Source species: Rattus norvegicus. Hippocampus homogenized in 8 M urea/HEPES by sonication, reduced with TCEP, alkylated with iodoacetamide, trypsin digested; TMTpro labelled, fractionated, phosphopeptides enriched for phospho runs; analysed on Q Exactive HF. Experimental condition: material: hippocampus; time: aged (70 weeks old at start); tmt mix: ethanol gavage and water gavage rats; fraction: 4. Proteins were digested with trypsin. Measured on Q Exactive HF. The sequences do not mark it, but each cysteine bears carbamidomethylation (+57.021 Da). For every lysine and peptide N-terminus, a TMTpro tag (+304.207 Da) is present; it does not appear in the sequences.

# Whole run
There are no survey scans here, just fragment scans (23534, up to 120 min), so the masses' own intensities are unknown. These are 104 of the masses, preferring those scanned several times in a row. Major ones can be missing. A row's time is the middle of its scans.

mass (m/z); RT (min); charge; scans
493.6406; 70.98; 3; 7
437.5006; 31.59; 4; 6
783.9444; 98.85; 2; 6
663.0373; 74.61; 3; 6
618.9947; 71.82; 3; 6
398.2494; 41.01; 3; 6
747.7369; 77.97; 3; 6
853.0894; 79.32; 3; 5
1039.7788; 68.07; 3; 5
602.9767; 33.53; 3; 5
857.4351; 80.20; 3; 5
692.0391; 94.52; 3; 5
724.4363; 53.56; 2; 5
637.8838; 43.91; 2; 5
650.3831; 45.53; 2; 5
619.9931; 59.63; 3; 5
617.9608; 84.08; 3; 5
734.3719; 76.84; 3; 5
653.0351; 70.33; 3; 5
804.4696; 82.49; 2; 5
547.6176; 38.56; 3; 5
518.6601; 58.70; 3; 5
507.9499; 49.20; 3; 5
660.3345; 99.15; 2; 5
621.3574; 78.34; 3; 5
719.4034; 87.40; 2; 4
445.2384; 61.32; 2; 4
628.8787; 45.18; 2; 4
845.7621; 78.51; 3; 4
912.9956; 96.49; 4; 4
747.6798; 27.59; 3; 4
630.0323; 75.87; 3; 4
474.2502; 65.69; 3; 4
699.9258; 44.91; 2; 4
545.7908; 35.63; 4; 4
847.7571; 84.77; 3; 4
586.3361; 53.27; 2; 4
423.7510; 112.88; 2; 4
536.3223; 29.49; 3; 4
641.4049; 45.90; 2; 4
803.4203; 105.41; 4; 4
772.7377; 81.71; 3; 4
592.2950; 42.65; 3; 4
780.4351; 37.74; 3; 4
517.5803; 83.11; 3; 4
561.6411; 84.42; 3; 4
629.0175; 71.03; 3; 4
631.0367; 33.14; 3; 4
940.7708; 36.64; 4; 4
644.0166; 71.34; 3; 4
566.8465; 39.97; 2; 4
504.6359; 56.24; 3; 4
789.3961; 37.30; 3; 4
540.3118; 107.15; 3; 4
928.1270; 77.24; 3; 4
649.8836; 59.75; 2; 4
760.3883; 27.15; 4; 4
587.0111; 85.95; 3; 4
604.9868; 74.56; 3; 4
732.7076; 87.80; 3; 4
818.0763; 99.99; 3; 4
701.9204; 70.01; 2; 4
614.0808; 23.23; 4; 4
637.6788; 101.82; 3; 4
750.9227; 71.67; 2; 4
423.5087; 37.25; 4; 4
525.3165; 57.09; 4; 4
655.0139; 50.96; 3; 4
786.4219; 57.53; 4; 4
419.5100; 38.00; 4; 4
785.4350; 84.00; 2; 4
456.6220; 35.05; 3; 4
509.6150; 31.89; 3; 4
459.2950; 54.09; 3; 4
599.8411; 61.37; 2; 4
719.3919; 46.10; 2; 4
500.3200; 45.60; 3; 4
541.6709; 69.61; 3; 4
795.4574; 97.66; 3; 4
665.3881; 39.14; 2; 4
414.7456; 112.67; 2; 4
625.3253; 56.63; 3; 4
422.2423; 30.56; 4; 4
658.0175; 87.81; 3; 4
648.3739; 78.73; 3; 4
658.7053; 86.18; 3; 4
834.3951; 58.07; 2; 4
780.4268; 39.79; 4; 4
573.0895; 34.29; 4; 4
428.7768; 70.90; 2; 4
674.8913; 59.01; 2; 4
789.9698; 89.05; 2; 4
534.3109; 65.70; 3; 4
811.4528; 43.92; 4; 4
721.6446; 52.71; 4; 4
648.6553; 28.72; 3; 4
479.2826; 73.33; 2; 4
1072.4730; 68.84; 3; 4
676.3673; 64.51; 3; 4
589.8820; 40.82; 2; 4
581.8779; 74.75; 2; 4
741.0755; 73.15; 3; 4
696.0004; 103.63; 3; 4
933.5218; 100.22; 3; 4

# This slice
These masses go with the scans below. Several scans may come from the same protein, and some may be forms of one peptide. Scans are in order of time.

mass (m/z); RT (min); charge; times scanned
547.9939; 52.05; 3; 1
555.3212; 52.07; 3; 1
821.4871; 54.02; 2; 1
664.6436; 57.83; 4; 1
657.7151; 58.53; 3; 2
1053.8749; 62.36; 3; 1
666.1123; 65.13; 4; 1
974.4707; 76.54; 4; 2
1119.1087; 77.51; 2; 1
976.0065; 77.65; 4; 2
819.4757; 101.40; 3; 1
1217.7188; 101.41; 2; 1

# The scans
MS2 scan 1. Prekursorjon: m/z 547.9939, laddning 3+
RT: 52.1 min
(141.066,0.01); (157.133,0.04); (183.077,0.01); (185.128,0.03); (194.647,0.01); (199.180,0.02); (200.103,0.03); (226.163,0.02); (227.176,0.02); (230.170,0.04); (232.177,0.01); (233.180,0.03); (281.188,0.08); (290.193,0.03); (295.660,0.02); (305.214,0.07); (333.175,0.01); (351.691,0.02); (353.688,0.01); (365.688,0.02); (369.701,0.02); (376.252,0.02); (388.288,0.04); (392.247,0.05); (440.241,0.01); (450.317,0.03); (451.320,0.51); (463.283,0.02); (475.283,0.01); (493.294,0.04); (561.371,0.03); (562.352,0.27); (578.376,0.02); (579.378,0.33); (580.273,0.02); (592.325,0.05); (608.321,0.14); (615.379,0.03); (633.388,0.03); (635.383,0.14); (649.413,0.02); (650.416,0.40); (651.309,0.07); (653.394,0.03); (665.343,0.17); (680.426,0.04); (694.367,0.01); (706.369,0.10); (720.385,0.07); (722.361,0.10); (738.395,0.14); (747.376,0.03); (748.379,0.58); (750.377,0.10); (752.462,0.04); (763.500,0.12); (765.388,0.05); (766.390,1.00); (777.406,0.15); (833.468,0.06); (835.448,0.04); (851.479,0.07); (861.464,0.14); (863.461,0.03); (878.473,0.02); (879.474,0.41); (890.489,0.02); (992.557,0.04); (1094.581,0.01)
Explained peaks:
  451.320 y1 +K
  226.163 y1++
  579.378 y2 +Q
  290.193 y2++
  650.416 y3 +A
  763.500 y4 +L
  392.247 b1 +S
  493.294 b2 +T
  608.321 b3 +D
  665.343 b4 +G
  766.390 b5 +T
  879.474 b6 +I
  992.557 b7 +L
  561.371 y2-H2O
  562.352 y2-NH3
  633.388 y3-NH3
  475.283 b2-H2O
  748.379 b5-H2O
  861.464 b6-H2O
  738.395 a5
  851.479 a6
  157.133 internal-LA-CO
  185.128 internal-LA
  199.180 internal-IL-CO
  200.103 internal-AQ
  227.176 internal-IL
  305.214 whole tag
ID: STDGTILAQK
Estimated confidence: 0.99

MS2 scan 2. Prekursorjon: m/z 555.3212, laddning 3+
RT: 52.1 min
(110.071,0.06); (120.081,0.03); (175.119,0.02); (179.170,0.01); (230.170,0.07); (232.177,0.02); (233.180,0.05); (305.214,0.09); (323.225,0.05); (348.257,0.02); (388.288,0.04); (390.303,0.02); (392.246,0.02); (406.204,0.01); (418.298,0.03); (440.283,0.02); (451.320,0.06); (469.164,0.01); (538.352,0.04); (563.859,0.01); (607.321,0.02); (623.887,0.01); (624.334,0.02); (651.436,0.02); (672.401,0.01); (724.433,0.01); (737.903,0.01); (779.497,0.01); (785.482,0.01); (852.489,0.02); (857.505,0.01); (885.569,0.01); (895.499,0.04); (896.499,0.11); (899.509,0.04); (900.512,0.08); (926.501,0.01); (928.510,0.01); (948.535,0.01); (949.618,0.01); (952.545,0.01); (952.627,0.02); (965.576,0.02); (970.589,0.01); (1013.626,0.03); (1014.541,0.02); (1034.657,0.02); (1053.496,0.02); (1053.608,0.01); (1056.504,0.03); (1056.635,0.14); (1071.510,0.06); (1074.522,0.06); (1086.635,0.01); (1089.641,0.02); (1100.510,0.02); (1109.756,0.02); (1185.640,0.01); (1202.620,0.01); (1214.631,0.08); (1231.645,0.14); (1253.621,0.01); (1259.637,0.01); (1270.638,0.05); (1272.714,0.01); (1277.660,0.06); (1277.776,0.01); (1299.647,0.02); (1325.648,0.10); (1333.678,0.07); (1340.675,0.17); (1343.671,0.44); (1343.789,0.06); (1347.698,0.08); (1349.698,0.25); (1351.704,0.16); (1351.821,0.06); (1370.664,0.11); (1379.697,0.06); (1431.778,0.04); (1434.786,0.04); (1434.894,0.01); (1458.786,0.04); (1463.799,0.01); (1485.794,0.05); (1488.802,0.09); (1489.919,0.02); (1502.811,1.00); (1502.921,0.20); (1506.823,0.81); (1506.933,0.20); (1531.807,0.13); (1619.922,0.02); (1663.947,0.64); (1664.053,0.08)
Explained peaks: no assignments
ID: unidentified

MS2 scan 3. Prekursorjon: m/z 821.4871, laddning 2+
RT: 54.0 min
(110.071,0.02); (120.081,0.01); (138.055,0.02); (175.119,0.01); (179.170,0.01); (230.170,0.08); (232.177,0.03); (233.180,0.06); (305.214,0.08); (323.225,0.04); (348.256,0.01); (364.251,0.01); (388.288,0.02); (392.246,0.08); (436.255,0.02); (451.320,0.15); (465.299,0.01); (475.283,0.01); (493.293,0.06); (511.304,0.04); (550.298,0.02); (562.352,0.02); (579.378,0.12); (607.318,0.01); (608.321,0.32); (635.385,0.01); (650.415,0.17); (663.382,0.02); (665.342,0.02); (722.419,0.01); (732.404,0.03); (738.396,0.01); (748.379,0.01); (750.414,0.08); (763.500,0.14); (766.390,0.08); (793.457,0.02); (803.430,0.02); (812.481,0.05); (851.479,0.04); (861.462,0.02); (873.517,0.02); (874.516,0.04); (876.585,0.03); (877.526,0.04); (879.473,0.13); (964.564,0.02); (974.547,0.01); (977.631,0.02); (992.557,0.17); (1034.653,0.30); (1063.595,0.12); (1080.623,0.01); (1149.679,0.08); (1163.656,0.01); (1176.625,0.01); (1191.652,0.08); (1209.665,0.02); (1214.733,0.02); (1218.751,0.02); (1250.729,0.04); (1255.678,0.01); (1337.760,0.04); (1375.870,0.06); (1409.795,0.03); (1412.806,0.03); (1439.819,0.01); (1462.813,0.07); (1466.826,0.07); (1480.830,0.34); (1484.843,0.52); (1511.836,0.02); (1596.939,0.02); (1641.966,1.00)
The same neutral mass as scan 1, in a different charge state, but 2 min later. Shared peaks include that scan's b4, b5, b6, b7, y1, y2, y3 and y4.
Explained peaks:
  451.320 y1 +K
  579.378 y2 +Q
  650.415 y3 +A
  763.500 y4 +L
  876.585 y5 +I
  977.631 y6 +T
  1034.653 y7 +G
  1149.679 y8 +D
  1250.729 y9 +T
  392.246 b1 +S
  493.293 b2 +T
  608.321 b3 +D
  665.342 b4 +G
  766.390 b5 +T
  879.473 b6 +I
  992.557 b7 +L
  1063.595 b8 +A
  1191.652 b9 +Q
  562.352 y2-NH3
  475.283 b2-H2O
  748.379 b5-H2O
  861.462 b6-H2O
  974.547 b7-H2O
  364.251 a1
  465.299 a2
  738.396 a5
  851.479 a6
  964.564 a7
  1163.656 a9
  812.481 p-H2O++
  1641.966 p
  305.214 whole tag
ID: STDGTILAQK
Estimated confidence: 0.99

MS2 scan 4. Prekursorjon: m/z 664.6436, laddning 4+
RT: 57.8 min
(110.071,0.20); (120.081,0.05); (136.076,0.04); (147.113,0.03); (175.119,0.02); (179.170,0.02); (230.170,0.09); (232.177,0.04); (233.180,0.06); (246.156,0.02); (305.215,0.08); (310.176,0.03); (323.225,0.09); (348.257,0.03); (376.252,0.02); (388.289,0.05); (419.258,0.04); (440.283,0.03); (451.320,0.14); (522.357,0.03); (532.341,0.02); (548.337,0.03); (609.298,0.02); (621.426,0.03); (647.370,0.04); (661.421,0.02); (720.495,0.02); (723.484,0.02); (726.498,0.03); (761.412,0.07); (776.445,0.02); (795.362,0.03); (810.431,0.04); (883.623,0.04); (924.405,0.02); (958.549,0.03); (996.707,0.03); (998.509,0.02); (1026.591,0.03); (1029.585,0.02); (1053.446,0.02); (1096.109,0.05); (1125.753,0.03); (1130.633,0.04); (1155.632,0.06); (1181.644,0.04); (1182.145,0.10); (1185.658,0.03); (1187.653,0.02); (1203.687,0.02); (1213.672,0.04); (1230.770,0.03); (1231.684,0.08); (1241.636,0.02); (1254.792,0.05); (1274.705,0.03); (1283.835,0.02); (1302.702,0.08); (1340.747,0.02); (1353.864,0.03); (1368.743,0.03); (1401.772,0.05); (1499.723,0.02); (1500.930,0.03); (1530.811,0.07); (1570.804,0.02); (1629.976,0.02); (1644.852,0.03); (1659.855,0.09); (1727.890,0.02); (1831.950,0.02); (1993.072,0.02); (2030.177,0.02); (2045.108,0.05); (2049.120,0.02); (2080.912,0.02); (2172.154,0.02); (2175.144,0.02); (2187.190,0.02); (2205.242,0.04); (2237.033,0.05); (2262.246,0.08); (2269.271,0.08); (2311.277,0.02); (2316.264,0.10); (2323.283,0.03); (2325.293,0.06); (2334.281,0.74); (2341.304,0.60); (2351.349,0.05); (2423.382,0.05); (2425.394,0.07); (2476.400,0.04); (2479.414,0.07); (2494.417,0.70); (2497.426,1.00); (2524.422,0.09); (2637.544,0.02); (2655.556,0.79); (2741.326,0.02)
Explained peaks:
  451.320 y1 +K
  883.623 y2 +K
  996.707 y3 +I
  1125.753 y4 +E
  1254.792 y5 +E
  1353.864 y6 +V
  1500.930 y7 +F
  1629.976 y8 +E
  1026.591 b3 +CKE
  1155.632 b4 +E
  1302.702 b5 +F
  1401.772 b6 +V
  1530.811 b7 +E
  1659.855 b8 +E
  2205.242 b10 +IK
  1274.705 a5
  2655.556 p
  120.081 F immonium
  305.215 whole tag
ID: CKEEFVEEIKK
Estimated confidence: 0.90

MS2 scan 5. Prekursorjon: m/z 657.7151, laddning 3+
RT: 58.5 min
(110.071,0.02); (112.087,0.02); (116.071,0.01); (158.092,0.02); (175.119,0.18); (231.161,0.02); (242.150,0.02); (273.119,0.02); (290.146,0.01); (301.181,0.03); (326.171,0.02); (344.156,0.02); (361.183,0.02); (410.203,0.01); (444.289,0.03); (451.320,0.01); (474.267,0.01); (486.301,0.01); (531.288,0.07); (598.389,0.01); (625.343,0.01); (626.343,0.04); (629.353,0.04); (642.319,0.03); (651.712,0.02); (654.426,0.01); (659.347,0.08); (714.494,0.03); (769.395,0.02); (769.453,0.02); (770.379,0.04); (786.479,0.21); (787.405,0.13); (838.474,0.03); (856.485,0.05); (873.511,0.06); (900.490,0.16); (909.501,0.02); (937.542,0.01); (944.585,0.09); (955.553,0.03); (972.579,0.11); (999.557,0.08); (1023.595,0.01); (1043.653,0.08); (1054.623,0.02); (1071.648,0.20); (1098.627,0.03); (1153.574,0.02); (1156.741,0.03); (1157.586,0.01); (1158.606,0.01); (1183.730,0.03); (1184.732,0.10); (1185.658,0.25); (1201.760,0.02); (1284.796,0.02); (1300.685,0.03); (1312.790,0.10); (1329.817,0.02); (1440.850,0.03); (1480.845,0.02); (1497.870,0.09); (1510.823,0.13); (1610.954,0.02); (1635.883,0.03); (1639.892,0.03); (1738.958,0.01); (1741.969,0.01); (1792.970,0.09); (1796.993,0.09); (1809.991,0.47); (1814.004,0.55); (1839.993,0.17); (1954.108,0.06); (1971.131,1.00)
Explained peaks:
  175.119 y1 +R
  290.146 y2 +D
  361.183 y3 +A
  474.267 y4 +L
  531.288 y5 +G
  659.347 y6 +Q
  787.405 y7 +Q
  900.490 y8 +L
  999.557 y9 +V
  1098.627 y10 +V
  1185.658 y11 +S
  1300.685 y12 +D
  1510.823 y14 +PL
  231.161 b1++ +R
  786.479 b4 +PLD
  873.511 b5 +S
  972.579 b6 +V
  1071.648 b7 +V
  1184.732 b8 +L
  1312.790 b9 +Q
  1440.850 b10 +Q
  1497.870 b11 +G
  1610.954 b12 +L
  158.092 y1-NH3
  273.119 y2-NH3
  344.156 y3-NH3
  642.319 y6-NH3
  769.395 y7-H2O
  770.379 y7-NH3
  654.426 b3-NH3
  769.453 b4-NH3
  856.485 b5-NH3
  955.553 b6-NH3
  1054.623 b7-NH3
  1480.845 b11-NH3
  944.585 a6
  1043.653 a7
  1156.741 a8
  1284.796 a9
  651.712 p-H2O+++
  1971.131 p
  242.150 internal-LQ
  326.171 internal-PLD
  112.087 R-NH3 immonium
ID: RPLDSVVLQQGLADR
Estimated confidence: 0.99

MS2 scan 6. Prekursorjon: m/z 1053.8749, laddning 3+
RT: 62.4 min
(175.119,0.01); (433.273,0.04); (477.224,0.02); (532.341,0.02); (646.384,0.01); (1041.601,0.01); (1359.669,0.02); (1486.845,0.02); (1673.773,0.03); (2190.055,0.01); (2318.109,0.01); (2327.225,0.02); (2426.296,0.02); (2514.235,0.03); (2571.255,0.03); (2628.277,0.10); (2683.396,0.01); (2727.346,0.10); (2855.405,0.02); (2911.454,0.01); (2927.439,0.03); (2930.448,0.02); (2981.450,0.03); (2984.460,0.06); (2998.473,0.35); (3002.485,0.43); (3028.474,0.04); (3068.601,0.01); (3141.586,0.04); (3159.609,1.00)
Explained peaks:
  175.119 y1 +R
  477.224 y4 +AAC
  1359.669 y13
  1673.773 y16 +PGC
  2190.055 y21
  2318.109 y22 +Q
  2514.235 y24 +PV
  2571.255 y25 +G
  2628.277 y26 +G
  2727.346 y27 +V
  433.273 b1 +Q
  532.341 b2 +V
  646.384 b4 +GG
  1041.601 b8
  1486.845 b12
  2327.225 b21
  2426.296 b22 +V
  2683.396 b24 +QE
  3159.609 p
ID: QVGGPVQAAAFRPGCPASSLAVQEAACR
Estimated confidence: 0.90

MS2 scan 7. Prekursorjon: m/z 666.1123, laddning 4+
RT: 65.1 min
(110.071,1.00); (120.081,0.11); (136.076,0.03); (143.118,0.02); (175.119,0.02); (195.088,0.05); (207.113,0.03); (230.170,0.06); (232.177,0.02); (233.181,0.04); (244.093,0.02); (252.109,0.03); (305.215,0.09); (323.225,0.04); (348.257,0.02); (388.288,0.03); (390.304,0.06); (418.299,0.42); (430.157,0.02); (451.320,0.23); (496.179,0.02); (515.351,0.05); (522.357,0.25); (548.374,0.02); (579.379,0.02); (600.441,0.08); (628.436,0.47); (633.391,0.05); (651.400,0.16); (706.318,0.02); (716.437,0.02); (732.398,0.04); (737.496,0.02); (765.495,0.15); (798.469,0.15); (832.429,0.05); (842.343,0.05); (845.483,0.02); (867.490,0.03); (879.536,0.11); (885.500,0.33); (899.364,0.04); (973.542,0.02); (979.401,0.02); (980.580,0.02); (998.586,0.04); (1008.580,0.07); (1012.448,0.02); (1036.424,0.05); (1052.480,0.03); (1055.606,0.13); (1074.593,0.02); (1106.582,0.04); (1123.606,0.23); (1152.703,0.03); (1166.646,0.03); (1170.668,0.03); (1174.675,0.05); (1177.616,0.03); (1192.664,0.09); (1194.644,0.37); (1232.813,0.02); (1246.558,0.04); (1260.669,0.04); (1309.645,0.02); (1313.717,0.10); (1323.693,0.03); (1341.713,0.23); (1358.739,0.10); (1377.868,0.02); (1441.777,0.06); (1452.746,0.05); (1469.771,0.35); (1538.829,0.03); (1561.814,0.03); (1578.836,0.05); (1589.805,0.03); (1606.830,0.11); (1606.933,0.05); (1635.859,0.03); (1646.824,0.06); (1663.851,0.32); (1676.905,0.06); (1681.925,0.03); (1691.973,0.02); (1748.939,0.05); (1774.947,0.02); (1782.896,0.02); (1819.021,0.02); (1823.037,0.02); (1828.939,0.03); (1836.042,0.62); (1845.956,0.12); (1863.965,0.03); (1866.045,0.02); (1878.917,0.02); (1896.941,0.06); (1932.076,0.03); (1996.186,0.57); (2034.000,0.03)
Explained peaks:
  451.320 y1 +K
  522.357 y2 +A
  651.400 y3 +E
  798.469 y4 +F
  885.500 y5 +S
  998.586 y6 +I
  1055.606 y7 +G
  1192.664 y8 +H
  1538.829 y11 +AFQ
  1782.896 y13 +ED
  1896.941 y14 +N
  2034.000 y15 +H
  418.299 b1 +I
  515.351 b2 +P
  628.436 b3 +L
  765.495 b4 +H
  879.536 b5 +N
  1008.580 b6 +E
  1123.606 b7 +D
  1194.644 b8 +A
  1341.713 b9 +F
  1469.771 b10 +Q
  1606.830 b11 +H
  1663.851 b12 +G
  832.429 b12++
  1863.965 b14 +IS
  633.391 y3-H2O
  867.490 y5-H2O
  980.580 y6-H2O
  1635.859 y12-H2O
  1878.917 y14-H2O
  1106.582 b7-NH3
  1177.616 b8-NH3
  1323.693 b9-H2O
  1452.746 b10-NH3
  1589.805 b11-NH3
  1646.824 b12-NH3
  1845.956 b14-H2O
  390.304 a1
  600.441 a3
  737.496 a4
  1166.646 a8
  1313.717 a9
  1441.777 a10
  1578.836 a11
  195.088 internal-HG
  244.093 internal-NE
  252.109 internal-HN
  430.157 internal-NEDA
  496.179 internal-HNED
  706.318 internal-PLHNED
  110.071 H immonium
  120.081 F immonium
  305.215 whole tag
ID: IPLHNEDAFQHGISFEAK
Estimated confidence: 0.99

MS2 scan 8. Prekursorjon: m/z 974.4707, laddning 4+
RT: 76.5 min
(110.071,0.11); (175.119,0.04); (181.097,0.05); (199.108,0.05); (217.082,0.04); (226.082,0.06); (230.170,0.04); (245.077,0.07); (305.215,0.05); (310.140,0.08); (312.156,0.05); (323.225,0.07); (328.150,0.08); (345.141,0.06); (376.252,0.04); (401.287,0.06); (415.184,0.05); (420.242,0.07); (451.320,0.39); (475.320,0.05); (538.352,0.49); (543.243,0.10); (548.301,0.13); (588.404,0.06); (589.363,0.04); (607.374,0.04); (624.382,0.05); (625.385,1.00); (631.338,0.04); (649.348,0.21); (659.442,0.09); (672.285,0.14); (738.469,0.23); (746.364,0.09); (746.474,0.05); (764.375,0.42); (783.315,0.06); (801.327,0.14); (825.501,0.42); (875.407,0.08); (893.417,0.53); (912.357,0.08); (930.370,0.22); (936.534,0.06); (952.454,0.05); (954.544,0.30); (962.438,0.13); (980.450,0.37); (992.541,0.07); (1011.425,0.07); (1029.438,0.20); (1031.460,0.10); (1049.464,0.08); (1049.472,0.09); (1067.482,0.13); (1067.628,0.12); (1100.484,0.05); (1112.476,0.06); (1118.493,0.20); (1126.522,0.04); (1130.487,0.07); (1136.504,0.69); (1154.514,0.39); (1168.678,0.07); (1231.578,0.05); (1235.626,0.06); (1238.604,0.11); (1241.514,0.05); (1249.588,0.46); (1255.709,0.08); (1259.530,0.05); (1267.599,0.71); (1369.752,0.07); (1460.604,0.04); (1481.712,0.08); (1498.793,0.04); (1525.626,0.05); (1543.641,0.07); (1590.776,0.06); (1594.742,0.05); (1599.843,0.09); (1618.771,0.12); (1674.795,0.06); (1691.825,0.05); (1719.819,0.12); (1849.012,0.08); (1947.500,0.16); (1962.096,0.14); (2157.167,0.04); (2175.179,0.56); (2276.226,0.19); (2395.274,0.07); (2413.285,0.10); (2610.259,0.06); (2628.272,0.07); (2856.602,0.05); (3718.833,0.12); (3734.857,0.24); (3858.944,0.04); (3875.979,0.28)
Explained peaks:
  451.320 y1 +K
  538.352 y2 +S
  625.385 y3 +S
  738.469 y4 +L
  825.501 y5 +S
  954.544 y6 +E
  1067.628 y7 +L
  1168.678 y8 +T
  1255.709 y9 +S
  1369.752 y10 +N
  1498.793 y11 +E
  1599.843 y12 +T
  2628.272 y21
  420.242 b1 +D
  548.301 b2 +Q
  649.348 b3 +T
  764.375 b4 +D
  893.417 b5 +E
  980.450 b6 +S
  1067.482 b7 +S
  1154.514 b8 +S
  1267.599 b9 +L
  1594.742 b12 +PTE
  607.374 y3-H2O
  936.534 y6-H2O
  2610.259 y21-H2O
  631.338 b3-H2O
  746.364 b4-H2O
  875.407 b5-H2O
  962.438 b6-H2O
  1049.472 b7-H2O
  1136.504 b8-H2O
  1249.588 b9-H2O
  952.454 a6
  1126.522 a8
  181.097 internal-PT-H2O
  199.108 internal-PT
  217.082 internal-TD
  245.077 internal-DE
  310.140 internal-PTE-H2O
  328.150 internal-PTE
  345.141 internal-QTD
  415.184 internal-PTES
  543.243 internal-PTESQ
  672.285 internal-PTESQE
  305.215 whole tag
ID: DQTDESSSLPTESQEEEVTENSTLESLSSK
Estimated confidence: 0.99

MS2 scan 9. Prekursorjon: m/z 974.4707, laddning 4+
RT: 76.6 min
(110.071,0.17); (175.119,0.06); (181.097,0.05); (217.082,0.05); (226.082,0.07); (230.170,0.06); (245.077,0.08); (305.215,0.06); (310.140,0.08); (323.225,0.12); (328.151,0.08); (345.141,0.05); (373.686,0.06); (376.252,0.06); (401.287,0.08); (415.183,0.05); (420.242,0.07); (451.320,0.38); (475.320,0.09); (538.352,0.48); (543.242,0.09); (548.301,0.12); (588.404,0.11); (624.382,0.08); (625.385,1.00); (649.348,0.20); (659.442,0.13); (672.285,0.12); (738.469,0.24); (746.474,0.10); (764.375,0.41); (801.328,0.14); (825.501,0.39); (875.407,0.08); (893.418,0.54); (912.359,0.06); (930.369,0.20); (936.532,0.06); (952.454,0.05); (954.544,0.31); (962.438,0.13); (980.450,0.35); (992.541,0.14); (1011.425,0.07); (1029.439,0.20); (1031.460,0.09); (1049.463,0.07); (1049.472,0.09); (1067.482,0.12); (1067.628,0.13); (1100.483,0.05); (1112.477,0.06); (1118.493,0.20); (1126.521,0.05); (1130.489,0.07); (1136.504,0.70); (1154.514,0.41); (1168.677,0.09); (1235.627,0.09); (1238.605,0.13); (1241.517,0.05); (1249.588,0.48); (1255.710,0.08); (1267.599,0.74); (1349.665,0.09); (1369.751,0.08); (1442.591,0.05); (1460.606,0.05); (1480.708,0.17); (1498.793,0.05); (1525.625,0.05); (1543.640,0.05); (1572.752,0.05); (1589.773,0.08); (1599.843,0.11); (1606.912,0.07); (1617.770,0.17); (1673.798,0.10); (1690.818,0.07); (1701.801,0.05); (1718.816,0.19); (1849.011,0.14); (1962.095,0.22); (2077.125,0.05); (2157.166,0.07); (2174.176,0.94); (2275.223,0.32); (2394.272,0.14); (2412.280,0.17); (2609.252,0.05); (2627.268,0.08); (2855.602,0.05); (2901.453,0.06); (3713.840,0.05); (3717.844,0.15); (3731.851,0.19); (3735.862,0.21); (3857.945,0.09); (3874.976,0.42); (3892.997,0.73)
Same precursor as scan 8 and at about the same time. The peaks in common include scan 8's y5, y6, y7, y8, y9, y10, y11 and y12.
Explained peaks:
  451.320 y1 +K
  538.352 y2 +S
  625.385 y3 +S
  738.469 y4 +L
  825.501 y5 +S
  954.544 y6 +E
  1067.628 y7 +L
  1168.677 y8 +T
  1255.710 y9 +S
  1369.751 y10 +N
  1498.793 y11 +E
  1599.843 y12 +T
  420.242 b1 +D
  548.301 b2 +Q
  649.348 b3 +T
  764.375 b4 +D
  893.418 b5 +E
  980.450 b6 +S
  1067.482 b7 +S
  1154.514 b8 +S
  1267.599 b9 +L
  936.532 y6-H2O
  875.407 b5-H2O
  962.438 b6-H2O
  1049.472 b7-H2O
  1136.504 b8-H2O
  1249.588 b9-H2O
  952.454 a6
  1126.521 a8
  217.082 internal-TD
  245.077 internal-DE
  310.140 internal-PTE-H2O
  328.151 internal-PTE
  345.141 internal-QTD
  415.183 internal-PTES
  543.242 internal-PTESQ
  672.285 internal-PTESQE
  305.215 whole tag
ID: DQTDESSSLPTESQEEEVTENSTLESLSSK
Estimated confidence: 0.99

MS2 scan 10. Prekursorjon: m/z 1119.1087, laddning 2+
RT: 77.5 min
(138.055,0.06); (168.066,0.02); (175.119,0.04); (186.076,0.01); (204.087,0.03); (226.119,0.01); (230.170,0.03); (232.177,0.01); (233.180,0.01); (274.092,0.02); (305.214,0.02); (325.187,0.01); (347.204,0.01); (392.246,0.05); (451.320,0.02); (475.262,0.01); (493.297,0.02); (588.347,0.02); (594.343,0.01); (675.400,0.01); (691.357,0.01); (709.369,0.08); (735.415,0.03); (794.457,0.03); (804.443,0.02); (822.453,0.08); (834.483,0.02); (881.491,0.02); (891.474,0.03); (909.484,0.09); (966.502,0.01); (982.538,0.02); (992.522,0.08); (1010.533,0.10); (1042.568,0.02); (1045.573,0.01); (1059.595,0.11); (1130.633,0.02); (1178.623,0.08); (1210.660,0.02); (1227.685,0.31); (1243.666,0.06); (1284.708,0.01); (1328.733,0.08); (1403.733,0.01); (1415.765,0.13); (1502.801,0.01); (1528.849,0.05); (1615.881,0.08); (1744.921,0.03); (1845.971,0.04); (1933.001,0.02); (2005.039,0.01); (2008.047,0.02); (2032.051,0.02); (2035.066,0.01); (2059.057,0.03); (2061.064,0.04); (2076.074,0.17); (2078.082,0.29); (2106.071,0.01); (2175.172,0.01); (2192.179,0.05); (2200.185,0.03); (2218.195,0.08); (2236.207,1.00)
Explained peaks:
  175.119 y1 +R
  347.204 y3 +AT
  475.262 y4 +Q
  588.347 y5 +L
  735.415 y6 +F
  834.483 y7 +V
  1059.595 y9 +PQ
  1130.633 y10 +A
  1227.685 y11 +P
  1328.733 y12 +T
  1415.765 y13 +S
  1528.849 y14 +L
  1615.881 y15 +S
  1744.921 y16 +E
  1845.971 y17 +T
  392.246 b1 +S
  493.297 b2 +T
  709.369 b4 +ES
  822.453 b5 +L
  909.484 b6 +S
  1010.533 b7 +T
  1178.623 b9 +PA
  1403.733 b11 +PQ
  1502.801 b12 +V
  1042.568 y9-NH3
  1210.660 y11-NH3
  691.357 b4-H2O
  804.443 b5-H2O
  891.474 b6-H2O
  992.522 b7-H2O
  594.343 a3
  794.457 a5
  881.491 a6
  982.538 a7
  226.119 internal-PQ
  325.187 internal-PQV
  305.214 whole tag
ID: STESLSTPAPQVFLQATR
Estimated confidence: 0.99

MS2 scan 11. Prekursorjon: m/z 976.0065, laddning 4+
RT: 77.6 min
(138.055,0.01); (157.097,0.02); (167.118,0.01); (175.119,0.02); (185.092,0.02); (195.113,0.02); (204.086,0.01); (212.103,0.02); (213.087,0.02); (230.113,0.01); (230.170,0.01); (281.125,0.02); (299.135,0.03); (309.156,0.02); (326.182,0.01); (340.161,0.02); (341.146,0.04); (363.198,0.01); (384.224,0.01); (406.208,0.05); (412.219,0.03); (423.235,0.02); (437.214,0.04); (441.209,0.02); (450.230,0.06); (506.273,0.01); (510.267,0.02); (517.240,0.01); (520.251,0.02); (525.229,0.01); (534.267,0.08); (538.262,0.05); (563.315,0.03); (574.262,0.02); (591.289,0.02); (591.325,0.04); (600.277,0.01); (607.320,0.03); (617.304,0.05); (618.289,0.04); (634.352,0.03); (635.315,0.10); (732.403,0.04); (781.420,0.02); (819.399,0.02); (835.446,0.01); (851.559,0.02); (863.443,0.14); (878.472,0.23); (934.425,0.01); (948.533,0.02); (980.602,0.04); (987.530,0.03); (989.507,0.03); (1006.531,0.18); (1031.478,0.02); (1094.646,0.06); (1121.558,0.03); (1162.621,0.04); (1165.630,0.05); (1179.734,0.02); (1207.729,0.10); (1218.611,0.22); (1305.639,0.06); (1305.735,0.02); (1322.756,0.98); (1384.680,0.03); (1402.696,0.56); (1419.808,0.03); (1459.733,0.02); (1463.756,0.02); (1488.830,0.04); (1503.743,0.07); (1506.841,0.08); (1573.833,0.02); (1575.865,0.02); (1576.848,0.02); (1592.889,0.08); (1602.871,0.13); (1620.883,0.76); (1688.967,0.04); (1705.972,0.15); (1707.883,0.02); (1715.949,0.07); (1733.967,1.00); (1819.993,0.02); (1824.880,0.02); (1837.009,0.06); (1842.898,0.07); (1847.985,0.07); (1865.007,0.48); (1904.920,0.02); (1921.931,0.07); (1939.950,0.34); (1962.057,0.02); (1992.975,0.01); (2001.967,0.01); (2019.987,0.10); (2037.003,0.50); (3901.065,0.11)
Explained peaks:
  175.119 y1 +R
  363.198 y3 +TS
  450.230 y4 +S
  563.315 y5 +L
  634.352 y6 +A
  781.420 y7 +F
  878.472 y8 +P
  1006.531 y9 +Q
  1121.558 y10 +D
  1218.611 y11 +P
  1305.639 y12 +S
  1402.696 y13 +P
  1503.743 y14 +T
  1842.898 y17 +PNQ
  1939.950 y18 +P
  2037.003 y19 +P
  851.559 b2 +NK
  980.602 b3 +E
  1094.646 b4 +N
  1207.729 b5 +L
  1322.756 b6 +D
  1419.808 b7 +P
  1506.841 b8 +S
  1620.883 b9 +N
  1733.967 b10 +L
  1865.007 b11 +M
  1962.057 b12 +P
  989.507 y9-NH3
  1384.680 y13-H2O
  1824.880 y17-H2O
  1921.931 y18-H2O
  2019.987 y19-NH3
  1305.735 b6-NH3
  1488.830 b8-H2O
  1602.871 b9-H2O
  1715.949 b10-H2O
  1847.985 b11-NH3
  1179.734 a5
  1592.889 a9
  1705.972 a10
  1837.009 a11
  157.097 internal-PS-CO
  167.118 internal-PP-CO
  185.092 internal-PS
  195.113 internal-PP
  212.103 internal-PN
  213.087 internal-DP
  230.113 internal-QT
  281.125 internal-PSN-H2O
  299.135 internal-PSN
  309.156 internal-PPN
  340.161 internal-PNQ
  341.146 internal-PDQ
  406.208 internal-PPPN
  412.219 internal-PSNL
  437.214 internal-PPNQ
  441.209 internal-PNQT
  525.229 internal-PSPDQ
  534.267 internal-PPPNQ
  538.262 internal-PPNQT
  635.315 internal-PPPNQT
ID: NKENLDPSNLMPPPNQTPSPDQPFALSTSR
Estimated confidence: 0.98

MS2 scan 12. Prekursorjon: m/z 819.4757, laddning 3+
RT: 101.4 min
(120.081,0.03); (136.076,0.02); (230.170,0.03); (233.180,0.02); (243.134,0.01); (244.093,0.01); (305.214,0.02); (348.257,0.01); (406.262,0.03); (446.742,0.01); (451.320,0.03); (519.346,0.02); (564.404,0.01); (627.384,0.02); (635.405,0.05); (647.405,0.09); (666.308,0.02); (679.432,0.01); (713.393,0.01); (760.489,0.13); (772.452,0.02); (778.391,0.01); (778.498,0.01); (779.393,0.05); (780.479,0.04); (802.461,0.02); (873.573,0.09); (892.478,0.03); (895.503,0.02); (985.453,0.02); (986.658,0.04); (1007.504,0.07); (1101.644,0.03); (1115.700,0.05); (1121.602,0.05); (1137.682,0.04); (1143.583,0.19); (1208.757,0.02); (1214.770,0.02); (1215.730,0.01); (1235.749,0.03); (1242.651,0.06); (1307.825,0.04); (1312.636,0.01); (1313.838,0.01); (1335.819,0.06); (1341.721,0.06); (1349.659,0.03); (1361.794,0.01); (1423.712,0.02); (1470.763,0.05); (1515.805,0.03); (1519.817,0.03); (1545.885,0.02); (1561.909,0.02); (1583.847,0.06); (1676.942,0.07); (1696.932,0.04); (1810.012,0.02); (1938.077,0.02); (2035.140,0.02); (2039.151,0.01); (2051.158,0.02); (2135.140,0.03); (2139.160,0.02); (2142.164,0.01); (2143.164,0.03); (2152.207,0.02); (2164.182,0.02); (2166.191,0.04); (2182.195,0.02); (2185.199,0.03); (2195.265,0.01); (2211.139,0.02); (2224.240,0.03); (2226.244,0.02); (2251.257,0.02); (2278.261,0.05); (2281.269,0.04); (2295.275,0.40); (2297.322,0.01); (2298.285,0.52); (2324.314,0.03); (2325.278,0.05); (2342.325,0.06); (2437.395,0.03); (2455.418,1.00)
Explained peaks:
  780.479 y4
  895.503 y5 +D
  1143.583 y7 +PE(na)
  1242.651 y8 +V
  1341.721 y9 +V
  1470.763 y10 +E
  1583.847 y11 +L
  1696.932 y12 +I
  1810.012 y13 +I
  1938.077 y14 +Q
  2051.158 y15 +L
  406.262 b1 +T
  519.346 b2 +L
  647.405 b3 +Q
  760.489 b4 +I
  873.573 b5 +I
  986.658 b6 +L
  1115.700 b7 +E
  1214.770 b8 +V
  1313.838 b9 +V
  1561.909 b11 +PE(na)
  1676.942 b12 +D
  243.134 y2-H2O
  305.214 whole tag
ID: TLQIILEVVPEDSKEL with a sodium ion in place of a proton (+21.982 Da); the site is not settled
Estimated confidence: 0.90

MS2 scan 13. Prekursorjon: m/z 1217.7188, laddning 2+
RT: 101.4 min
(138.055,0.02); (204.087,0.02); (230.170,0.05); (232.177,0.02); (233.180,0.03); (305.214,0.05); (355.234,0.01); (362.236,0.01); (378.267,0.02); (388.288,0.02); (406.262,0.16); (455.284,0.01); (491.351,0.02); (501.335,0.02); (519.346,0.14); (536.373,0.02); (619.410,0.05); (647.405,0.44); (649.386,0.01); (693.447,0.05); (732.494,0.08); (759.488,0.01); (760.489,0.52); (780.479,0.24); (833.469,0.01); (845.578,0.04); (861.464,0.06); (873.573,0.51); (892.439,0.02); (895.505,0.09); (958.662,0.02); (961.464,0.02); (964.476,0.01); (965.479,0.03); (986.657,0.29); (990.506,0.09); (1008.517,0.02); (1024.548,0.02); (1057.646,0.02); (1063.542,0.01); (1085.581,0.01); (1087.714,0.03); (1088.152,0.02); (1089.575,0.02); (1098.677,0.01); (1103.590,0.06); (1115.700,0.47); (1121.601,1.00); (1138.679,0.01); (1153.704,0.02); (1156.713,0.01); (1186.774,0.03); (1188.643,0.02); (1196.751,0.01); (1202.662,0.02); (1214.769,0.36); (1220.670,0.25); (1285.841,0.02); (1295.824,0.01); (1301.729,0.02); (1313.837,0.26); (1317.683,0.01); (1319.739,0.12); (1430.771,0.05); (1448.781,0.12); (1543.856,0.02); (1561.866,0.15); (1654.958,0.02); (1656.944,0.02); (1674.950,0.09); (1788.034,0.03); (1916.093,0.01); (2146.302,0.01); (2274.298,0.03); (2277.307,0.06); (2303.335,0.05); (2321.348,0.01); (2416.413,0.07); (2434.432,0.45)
Relative to scan 12, this peptide measures about 21.98 Da lighter. Recurring here: that scan's b4, b5, b6, b7, b8, b9, y4 and y5. Shifted by that mass: scan 12's b12 to 1654.958, y7 to 1121.601, y8 to 1220.670, y9 to 1319.739, y10 to 1448.781.
Explained peaks:
  693.447 y3 +KEL
  780.479 y4 +S
  895.505 y5 +D
  1024.548 y6 +E
  1121.601 y7 +P
  1220.670 y8 +V
  1319.739 y9 +V
  1448.781 y10 +E
  1561.866 y11 +L
  1674.950 y12 +I
  1788.034 y13 +I
  1916.093 y14 +Q
  406.262 b1 +T
  519.346 b2 +L
  647.405 b3 +Q
  760.489 b4 +I
  873.573 b5 +I
  986.657 b6 +L
  1115.700 b7 +E
  1214.769 b8 +V
  1313.837 b9 +V
  1654.958 b12 +PED
  2303.335 b15 +SKE
  1103.590 y7-H2O
  1202.662 y8-H2O
  1301.729 y9-H2O
  1430.771 y10-H2O
  1543.856 y11-H2O
  1656.944 y12-H2O
  501.335 b2-H2O
  1098.677 b7-NH3
  1196.751 b8-H2O
  1295.824 b9-H2O
  378.267 a1
  491.351 a2
  619.410 a3
  732.494 a4
  845.578 a5
  958.662 a6
  1186.774 a8
  1285.841 a9
  2434.432 p
  355.234 internal-LQI
  455.284 internal-ILEV
  649.386 internal-SKE
  861.464 internal-PEDSK
  990.506 internal-PEDSKE
  305.214 whole tag
ID: TLQIILEVVPEDSKEL
Estimated confidence: 0.99

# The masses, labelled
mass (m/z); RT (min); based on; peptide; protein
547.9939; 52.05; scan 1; STDGTILAQK; Gpr158
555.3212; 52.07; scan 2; unknown; -
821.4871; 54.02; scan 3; STDGTILAQK; Gpr158
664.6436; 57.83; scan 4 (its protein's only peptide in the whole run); CKEEFVEEIKK; Zmynd11 (rests on one peptide)
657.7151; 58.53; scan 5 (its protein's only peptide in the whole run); RPLDSVVLQQGLADR; Bcs1l (rests on one peptide)
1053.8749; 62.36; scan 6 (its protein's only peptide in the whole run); QVGGPVQAAAFRPGCPASSLAVQEAACR; C9h2orf72 (rests on one peptide)
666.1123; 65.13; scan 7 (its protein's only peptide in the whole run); IPLHNEDAFQHGISFEAK; Nos1ap (rests on one peptide)
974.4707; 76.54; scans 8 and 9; DQTDESSSLPTESQEEEVTENSTLESLSSK; Gpr158
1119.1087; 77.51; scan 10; STESLSTPAPQVFLQATR; Gpr158
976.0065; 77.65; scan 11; NKENLDPSNLMPPPNQTPSPDQPFALSTSR; Hccs
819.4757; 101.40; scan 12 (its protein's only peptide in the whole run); TLQIILEVVPEDSKEL with a sodium ion in place of a proton (+21.982 Da) (unlocalised); Slc7a11 (rests on one peptide)
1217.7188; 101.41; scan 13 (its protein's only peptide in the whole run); TLQIILEVVPEDSKEL; Slc7a11 (rests on one peptide)

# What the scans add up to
- Scans 1, 3, 8, 9 and 10: 3 peptides of Metabotropic glycine receptor (Gpr158, D4A6L0). These scans cover residues 64-73, 179-196 and 826-855 of its 1202 residues.